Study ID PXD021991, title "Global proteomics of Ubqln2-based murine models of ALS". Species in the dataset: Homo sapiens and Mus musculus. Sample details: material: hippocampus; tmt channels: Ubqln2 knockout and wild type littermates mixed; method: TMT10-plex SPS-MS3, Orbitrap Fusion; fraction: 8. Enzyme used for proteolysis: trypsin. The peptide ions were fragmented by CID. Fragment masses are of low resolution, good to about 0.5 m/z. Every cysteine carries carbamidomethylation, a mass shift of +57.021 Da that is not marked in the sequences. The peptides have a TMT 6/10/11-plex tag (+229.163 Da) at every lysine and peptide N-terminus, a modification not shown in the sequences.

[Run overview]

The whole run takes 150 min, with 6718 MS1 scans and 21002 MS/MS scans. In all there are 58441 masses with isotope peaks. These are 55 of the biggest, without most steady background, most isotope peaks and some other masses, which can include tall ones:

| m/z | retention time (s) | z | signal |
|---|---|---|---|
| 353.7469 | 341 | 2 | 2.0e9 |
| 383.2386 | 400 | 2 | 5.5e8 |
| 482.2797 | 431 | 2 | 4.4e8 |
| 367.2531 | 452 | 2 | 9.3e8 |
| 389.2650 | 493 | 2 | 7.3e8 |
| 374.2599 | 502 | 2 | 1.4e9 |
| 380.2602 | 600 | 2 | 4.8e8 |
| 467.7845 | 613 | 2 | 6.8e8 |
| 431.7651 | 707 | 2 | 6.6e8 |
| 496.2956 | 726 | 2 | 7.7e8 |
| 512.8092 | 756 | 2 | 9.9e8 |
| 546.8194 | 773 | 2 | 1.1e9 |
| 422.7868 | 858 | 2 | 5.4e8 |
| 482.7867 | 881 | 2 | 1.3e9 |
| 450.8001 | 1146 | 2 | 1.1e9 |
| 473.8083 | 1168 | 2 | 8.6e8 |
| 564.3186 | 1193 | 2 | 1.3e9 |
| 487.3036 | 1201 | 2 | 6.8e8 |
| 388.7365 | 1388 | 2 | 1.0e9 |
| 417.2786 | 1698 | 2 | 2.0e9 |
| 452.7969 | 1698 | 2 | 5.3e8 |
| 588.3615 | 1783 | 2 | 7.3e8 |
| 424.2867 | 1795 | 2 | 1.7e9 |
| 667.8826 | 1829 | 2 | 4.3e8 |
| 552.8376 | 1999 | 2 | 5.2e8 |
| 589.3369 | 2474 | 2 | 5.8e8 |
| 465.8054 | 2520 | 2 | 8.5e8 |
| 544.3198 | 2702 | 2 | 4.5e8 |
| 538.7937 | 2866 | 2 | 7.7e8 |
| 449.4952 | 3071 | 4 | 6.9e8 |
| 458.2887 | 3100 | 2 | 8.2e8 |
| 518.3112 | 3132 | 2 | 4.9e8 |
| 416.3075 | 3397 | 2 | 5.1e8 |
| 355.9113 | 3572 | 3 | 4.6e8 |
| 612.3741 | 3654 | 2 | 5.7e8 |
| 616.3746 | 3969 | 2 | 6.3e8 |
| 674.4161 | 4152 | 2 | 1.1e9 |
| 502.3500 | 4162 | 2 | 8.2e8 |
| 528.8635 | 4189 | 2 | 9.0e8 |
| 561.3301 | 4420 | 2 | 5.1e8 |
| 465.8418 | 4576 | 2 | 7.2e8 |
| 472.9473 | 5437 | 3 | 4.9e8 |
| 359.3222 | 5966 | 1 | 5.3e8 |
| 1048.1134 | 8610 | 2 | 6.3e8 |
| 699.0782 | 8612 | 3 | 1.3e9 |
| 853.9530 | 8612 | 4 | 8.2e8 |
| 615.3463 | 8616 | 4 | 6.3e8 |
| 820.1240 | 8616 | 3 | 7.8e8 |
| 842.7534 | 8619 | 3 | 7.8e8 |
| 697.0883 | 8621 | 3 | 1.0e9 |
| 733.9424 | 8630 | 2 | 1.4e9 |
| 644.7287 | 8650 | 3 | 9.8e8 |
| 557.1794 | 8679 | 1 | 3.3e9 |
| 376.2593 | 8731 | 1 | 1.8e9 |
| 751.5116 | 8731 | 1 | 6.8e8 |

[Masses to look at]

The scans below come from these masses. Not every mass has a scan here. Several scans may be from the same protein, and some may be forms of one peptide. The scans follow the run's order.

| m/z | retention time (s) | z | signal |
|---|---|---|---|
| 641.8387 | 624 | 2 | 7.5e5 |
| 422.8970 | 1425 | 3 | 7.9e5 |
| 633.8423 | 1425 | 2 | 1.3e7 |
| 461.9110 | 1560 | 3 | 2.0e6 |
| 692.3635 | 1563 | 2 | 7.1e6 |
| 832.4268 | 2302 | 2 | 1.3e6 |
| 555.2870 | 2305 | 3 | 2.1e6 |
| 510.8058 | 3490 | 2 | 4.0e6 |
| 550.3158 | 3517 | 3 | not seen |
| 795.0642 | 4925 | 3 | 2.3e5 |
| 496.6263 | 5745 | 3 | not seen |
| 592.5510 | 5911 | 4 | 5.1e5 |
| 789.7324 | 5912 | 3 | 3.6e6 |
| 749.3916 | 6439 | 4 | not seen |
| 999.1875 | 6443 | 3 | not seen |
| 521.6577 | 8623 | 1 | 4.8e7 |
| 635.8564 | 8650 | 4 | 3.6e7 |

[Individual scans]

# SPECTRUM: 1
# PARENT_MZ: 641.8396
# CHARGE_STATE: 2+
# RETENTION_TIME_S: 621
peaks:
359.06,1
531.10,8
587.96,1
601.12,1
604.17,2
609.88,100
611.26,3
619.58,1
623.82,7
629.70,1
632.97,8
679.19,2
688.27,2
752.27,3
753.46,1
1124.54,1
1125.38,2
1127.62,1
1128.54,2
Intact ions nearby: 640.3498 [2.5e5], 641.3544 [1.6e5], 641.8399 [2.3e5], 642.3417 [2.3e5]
Hits:
1) EGDQM[Oxidation]TK - good, 90%
From: Acyl-coenzyme A thioesterase 11 (Acot11, Q8VHQ9)
Fragment assignments:
531.10: b3
632.97: prec-H2O 2+
752.27: y4
753.46: y4 isotope

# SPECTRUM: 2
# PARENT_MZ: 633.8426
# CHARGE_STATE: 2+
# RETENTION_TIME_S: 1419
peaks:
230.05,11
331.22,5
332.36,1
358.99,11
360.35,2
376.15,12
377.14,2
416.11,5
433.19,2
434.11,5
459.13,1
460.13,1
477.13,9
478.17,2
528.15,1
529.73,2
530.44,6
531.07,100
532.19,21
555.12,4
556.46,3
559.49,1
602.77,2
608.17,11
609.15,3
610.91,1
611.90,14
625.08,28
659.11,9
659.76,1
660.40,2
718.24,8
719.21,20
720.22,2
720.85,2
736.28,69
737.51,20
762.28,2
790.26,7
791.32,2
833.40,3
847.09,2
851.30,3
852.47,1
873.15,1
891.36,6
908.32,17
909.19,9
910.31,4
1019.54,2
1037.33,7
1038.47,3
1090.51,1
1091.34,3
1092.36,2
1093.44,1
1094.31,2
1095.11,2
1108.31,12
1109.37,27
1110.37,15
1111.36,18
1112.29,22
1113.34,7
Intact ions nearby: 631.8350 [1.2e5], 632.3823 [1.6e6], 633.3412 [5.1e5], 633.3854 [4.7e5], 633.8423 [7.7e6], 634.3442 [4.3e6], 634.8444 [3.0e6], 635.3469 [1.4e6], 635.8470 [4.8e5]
Hits:
1) EGDQMTK - firm, 99%
From: Acyl-coenzyme A thioesterase 11 (Acot11, Q8VHQ9)
Fragment assignments:
358.99: b1
376.15: y1
377.14: y1 isotope
416.11: b2
477.13: y2
478.17: y2 isotope
531.07: b3
532.19: b3 isotope
608.17: y3
609.15: y3 isotope
659.11: b4
718.24: y4-H2O
719.21: y4-NH3
720.22: y4-NH3 isotope
736.28: y4
790.26: b5
791.32: b5 isotope
833.40: y5-H2O
851.30: y5
852.47: y5 isotope
908.32: y6
909.19: y6 isotope

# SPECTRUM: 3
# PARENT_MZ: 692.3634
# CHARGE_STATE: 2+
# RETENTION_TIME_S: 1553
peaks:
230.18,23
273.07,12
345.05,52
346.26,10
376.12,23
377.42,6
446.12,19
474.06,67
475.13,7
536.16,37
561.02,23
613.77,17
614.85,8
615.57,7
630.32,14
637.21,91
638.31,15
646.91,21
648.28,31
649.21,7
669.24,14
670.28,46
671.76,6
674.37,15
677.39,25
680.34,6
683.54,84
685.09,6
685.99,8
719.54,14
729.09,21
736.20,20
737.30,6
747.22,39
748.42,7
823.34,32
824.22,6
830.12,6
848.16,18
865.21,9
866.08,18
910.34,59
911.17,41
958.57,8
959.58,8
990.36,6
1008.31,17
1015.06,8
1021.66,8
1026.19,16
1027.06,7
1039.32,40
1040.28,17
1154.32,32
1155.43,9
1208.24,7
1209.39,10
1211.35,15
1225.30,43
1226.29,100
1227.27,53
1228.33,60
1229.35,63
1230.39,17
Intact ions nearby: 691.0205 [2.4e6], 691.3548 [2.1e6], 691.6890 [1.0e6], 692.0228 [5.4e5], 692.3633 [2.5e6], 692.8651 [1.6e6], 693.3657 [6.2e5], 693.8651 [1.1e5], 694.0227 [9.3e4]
Hits:
1) DESSVTCK - firm, 99%
From: Huntingtin (Htt, P42859)
Fragment assignments:
345.05: b1
376.12: y1
446.12: a2
474.06: b2
475.13: b2 isotope
536.16: y2
561.02: b3
637.21: y3
638.31: y3 isotope
648.28: b4
649.21: b4 isotope
683.54: prec-H2O 2+
736.20: y4
737.30: y4 isotope
747.22: b5
748.42: b5 isotope
823.34: y5
824.22: y5 isotope
830.12: b6-H2O
848.16: b6
910.34: y6
911.17: y6 isotope
990.36: b7-H2O
1008.31: b7
1039.32: y7
1040.28: y7 isotope

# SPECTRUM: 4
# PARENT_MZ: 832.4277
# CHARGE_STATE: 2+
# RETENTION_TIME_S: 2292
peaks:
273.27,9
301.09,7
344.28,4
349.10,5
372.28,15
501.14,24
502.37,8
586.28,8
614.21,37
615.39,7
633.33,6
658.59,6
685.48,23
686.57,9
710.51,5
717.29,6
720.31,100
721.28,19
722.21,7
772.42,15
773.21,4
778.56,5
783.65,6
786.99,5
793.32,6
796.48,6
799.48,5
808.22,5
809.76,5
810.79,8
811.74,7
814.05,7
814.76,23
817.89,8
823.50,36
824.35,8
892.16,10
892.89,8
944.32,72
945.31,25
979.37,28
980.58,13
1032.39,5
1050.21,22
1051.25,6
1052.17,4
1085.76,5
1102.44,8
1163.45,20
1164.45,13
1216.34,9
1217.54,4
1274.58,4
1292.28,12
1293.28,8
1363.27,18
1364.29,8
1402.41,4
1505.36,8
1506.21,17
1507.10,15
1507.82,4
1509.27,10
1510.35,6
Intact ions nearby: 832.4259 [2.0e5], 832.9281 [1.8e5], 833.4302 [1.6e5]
Hits:
1) AAELASGDSANVSSR - firm, 99%
From: Phosphatidylinositol 4,5-bisphosphate 3-kinase catalytic subunit beta isoform (Pik3cb, Q8BTI9)
Fragment assignments:
301.09: b1
344.28: a2
349.10: y3
372.28: b2
501.14: b3
586.28: a4
614.21: b4
615.39: b4 isotope
633.33: y6
685.48: b5
686.57: b5 isotope
720.31: y7
721.28: y7 isotope
772.42: b6
823.50: prec-H2O 2+
892.16: y9
944.32: b8
945.31: b8 isotope
979.37: y10
1032.39: y11-H2O
1050.21: y11
1051.25: y11 isotope
1102.44: b10
1163.45: y12
1164.45: y12 isotope
1216.34: b11
1274.58: y13-H2O
1292.28: y13
1293.28: y13 isotope
1363.27: y14
1364.29: y14 isotope
1402.41: b13

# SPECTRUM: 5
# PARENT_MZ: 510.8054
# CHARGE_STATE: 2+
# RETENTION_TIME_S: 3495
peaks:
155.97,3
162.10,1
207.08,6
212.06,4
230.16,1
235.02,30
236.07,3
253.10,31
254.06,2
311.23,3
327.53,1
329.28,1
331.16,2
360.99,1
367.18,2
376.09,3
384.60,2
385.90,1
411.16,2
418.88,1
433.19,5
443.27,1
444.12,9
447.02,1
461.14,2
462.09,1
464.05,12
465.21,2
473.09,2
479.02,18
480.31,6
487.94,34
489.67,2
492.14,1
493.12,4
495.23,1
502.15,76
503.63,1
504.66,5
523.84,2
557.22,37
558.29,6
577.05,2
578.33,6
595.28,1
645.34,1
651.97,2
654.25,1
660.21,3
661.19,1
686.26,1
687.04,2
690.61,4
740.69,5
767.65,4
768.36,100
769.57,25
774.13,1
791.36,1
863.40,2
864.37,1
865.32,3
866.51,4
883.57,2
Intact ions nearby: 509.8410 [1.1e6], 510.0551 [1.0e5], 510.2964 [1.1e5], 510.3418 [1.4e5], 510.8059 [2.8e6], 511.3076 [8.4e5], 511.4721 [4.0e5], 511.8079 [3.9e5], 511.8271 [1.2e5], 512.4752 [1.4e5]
Hits:
1) TILPNPH - firm, 99%
From: Tyrosine-protein phosphatase non-receptor type 5 (Ptpn5, P54830)
Fragment assignments:
155.97: y1
235.02: y2-H2O
253.10: y2
367.18: y3
444.12: b2
464.05: y4
465.21: y4 isotope
502.15: prec-H2O 2+
557.22: b3
558.29: b3 isotope
768.36: b5
865.32: b6

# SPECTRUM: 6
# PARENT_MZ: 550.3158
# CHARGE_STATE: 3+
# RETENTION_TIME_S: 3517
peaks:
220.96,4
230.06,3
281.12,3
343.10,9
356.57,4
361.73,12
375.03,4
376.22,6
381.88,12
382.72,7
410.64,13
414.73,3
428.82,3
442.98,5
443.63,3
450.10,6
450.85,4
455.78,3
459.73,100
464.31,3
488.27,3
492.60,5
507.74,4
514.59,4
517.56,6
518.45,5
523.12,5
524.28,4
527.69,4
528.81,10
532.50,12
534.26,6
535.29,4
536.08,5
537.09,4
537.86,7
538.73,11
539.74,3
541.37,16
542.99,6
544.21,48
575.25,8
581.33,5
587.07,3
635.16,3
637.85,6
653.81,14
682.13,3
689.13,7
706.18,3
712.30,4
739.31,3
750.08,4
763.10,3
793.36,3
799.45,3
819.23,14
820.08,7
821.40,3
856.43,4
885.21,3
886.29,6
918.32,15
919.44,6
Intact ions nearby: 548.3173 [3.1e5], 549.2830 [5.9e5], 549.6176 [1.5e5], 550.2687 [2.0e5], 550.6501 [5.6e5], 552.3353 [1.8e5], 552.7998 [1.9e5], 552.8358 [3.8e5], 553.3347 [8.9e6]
Hits:
1) LPPQGAGSHSLTVR - firm, 99%
From: Tyrosine-protein phosphatase non-receptor type 5 (Ptpn5, P54830)
Fragment assignments:
343.10: b1
361.73: b5 2+
375.03: y3
464.31: y9 2+
488.27: y4
528.81: b9-H2O 2+
544.21: prec-H2O 3+
575.25: y5
653.81: y13 2+
712.30: y6
793.36: b6
799.45: y7
856.43: y8

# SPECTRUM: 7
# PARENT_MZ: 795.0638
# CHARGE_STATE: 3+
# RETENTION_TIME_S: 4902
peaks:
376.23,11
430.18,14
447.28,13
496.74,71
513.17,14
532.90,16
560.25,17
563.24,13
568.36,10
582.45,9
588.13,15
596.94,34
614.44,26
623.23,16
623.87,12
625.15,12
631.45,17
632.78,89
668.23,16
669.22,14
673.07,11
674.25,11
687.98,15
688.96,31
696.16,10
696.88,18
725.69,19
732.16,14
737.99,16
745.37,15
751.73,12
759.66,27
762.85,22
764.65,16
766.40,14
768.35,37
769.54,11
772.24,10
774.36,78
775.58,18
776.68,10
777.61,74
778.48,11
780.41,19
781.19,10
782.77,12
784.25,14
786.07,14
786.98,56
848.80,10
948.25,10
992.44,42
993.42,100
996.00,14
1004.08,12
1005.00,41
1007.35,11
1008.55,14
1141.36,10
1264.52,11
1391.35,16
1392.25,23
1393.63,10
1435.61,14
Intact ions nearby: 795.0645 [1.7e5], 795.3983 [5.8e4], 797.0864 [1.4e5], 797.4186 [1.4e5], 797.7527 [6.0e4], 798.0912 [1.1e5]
Hits:
1) TSYSPGGQGAGAQPDM[Oxidation]WAK - fair, 80%
2) TSYSPGGQGAGAQPEM[Oxidation]WGK - speculative, 5%
Another sequence also explains some of the peaks.
From: Prickle-like protein 2 (Prickle2, Q80Y24), if the peptide is right
Fragment assignments for the leading candidate:
376.23: y1
447.28: y2
496.74: y6 2+
532.90: b9 2+
563.24: b3-H2O
568.36: b10 2+
596.94: b11 2+
625.15: y9 2+
632.78: b12 2+
668.23: b4
688.96: y11 2+
780.41: y4
992.44: y6
1007.35: b8

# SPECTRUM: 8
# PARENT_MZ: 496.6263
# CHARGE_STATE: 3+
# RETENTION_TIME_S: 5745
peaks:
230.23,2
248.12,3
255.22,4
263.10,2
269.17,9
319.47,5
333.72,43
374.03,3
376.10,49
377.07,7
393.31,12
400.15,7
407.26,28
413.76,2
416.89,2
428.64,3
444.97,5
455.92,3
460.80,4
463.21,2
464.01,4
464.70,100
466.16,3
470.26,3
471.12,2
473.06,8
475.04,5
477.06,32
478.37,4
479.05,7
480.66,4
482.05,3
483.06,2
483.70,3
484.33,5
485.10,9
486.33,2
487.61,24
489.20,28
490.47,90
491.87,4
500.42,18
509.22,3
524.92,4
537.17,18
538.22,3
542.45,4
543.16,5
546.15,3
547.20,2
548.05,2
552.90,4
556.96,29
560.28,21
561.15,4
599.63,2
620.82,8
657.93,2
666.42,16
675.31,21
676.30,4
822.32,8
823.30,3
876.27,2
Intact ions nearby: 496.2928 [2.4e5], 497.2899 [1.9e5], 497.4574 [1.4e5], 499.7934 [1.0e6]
Hits:
1) GLHEFDALK - firm, 99%
From: Phosphatidylinositol 4,5-bisphosphate 3-kinase catalytic subunit beta isoform (Pik3cb, Q8BTI9)
Fragment assignments:
269.17: b3 2+
333.72: b4 2+
376.10: y1
377.07: y1 isotope
400.15: b2
407.26: b5 2+
464.70: b6 2+
489.20: y2
490.47: prec-H2O 3+
500.42: b7 2+
509.22: a3
537.17: b3
538.22: b3 isotope
556.96: b8 2+
560.28: y3
561.15: y3 isotope
675.31: y4
676.30: y4 isotope
822.32: y5
823.30: y5 isotope

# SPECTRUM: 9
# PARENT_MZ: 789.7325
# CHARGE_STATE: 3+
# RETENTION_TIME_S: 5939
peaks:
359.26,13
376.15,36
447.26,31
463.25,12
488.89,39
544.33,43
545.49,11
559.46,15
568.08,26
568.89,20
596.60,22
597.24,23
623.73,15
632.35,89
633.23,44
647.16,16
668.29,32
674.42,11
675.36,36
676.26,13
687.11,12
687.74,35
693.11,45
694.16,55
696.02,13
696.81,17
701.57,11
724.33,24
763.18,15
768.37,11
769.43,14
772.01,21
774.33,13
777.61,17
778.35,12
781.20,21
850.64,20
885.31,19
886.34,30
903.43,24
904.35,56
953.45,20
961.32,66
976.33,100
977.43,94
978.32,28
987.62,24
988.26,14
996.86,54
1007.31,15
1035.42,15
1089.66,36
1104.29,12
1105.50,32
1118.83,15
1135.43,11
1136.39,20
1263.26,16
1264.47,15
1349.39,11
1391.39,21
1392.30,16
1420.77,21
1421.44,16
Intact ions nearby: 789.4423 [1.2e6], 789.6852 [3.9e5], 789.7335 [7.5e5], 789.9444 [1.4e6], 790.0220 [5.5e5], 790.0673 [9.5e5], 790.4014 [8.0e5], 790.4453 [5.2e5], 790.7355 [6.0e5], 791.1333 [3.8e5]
Hits:
1) TSYSPGGQGAGAQPDMWAK - good, 90%
From: Prickle-like protein 2 (Prickle2, Q80Y24)
Fragment assignments:
376.15: y1
447.26: y2
488.89: y6 2+
568.08: b10 2+
597.24: b11 2+
632.35: b12 2+
668.29: b4
850.64: y15 2+
961.32: b17 2+
976.33: y6
996.86: b18 2+
1007.31: b8
1135.43: b10

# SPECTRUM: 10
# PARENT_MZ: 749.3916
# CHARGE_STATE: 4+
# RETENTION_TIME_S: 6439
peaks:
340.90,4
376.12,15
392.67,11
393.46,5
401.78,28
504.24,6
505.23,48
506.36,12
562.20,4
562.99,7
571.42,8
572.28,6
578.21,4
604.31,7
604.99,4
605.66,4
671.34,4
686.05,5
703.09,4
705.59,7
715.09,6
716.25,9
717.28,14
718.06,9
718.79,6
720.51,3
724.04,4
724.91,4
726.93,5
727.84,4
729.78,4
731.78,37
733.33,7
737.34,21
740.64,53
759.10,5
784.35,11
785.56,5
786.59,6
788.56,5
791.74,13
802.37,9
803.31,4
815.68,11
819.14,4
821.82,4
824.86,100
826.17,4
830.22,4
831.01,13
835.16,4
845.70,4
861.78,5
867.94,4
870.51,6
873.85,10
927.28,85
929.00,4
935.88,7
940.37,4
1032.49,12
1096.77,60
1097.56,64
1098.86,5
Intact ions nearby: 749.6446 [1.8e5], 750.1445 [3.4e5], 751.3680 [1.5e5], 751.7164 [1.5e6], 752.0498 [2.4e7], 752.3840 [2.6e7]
Hits:
1) ENTSGSSSLDQVHPALPNEPTVEK - firm, 99%
From: E3 ubiquitin-protein ligase Praja-2 (Pja2, Q80U04)
Fragment assignments:
376.12: y1
401.78: y5 2+
505.23: y2
506.36: y2 isotope
604.31: y3
784.35: y5-H2O
802.37: y5
803.31: y5 isotope
870.51: b15 2+
927.28: b16 2+
1032.49: b18 2+
1096.77: b19 2+

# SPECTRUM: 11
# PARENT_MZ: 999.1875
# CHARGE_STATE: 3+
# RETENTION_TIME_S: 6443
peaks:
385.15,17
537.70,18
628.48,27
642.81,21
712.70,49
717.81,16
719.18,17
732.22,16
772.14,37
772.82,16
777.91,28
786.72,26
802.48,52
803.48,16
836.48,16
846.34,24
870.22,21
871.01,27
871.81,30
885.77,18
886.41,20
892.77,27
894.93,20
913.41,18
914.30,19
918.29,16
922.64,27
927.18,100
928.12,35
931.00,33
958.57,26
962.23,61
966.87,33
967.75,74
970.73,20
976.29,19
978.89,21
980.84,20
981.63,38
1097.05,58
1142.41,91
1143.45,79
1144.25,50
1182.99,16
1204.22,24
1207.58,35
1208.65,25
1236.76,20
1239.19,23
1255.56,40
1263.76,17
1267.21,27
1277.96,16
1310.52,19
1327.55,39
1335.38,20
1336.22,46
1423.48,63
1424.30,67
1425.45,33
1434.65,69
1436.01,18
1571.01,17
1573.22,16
Hits:
1) ENTSGSSSLDQVHPALPNEPTVEK picked at isotope +1 - good, 90%
From: E3 ubiquitin-protein ligase Praja-2 (Pja2, Q80U04)
Fragment assignments:
628.48: y9 2+
712.70: y11 2+
717.81: b12 2+
786.72: b13 2+
802.48: y5
803.48: y5 isotope
870.22: b15 2+
894.93: y14 2+
913.41: y6-H2O
927.18: b16 2+
1097.05: b19 2+
1142.41: y8
1143.45: y8 isotope
1207.58: b10
1208.65: b10 isotope
1236.76: b22-H2O 2+
1255.56: y9
1335.38: b11
1423.48: y11
1424.30: y11 isotope
1434.65: b12

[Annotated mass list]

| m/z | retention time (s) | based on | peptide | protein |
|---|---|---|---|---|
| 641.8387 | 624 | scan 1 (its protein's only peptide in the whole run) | EGDQM[Oxidation]TK | Acot11 (rests on one peptide) |
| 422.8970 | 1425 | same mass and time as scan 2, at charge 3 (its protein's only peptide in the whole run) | EGDQMTK | Acot11 (rests on one peptide) |
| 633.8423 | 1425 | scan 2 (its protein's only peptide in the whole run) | EGDQMTK | Acot11 (rests on one peptide) |
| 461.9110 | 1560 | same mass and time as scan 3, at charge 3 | DESSVTCK | Htt |
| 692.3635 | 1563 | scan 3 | DESSVTCK | Htt |
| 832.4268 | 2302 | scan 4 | AAELASGDSANVSSR | Pik3cb |
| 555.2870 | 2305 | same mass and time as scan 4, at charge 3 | AAELASGDSANVSSR | Pik3cb |
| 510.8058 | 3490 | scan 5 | TILPNPH | Ptpn5 |
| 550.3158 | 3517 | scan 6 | LPPQGAGSHSLTVR | Ptpn5 |
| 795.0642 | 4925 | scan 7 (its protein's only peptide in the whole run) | TSYSPGGQGAGAQPDM[Oxidation]WAK (uncertain) | Prickle2, if the peptide is right (rests on one peptide) |
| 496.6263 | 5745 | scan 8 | GLHEFDALK | Pik3cb |
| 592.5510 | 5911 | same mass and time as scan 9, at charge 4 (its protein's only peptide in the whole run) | TSYSPGGQGAGAQPDMWAK | Prickle2 (rests on one peptide) |
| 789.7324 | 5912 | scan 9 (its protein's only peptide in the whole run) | TSYSPGGQGAGAQPDMWAK | Prickle2 (rests on one peptide) |
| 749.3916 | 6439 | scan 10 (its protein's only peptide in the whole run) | ENTSGSSSLDQVHPALPNEPTVEK | Pja2 (rests on one peptide) |
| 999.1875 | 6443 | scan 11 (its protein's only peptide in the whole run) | ENTSGSSSLDQVHPALPNEPTVEK picked at isotope +1 | Pja2 (rests on one peptide) |
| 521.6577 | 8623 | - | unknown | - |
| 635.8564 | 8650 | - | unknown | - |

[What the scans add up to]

- Scans 4 and 8: 2 peptides of Phosphatidylinositol 4,5-bisphosphate 3-kinase catalytic subunit beta isoform (Pik3cb, Q8BTI9). These scans cover residues 127-135 and 509-523 of its 1064 residues.
- Scans 5 and 6: 2 peptides of Tyrosine-protein phosphatase non-receptor type 5 (Ptpn5, P54830). These scans cover residues 48-61 and 306-312 of its 541 residues.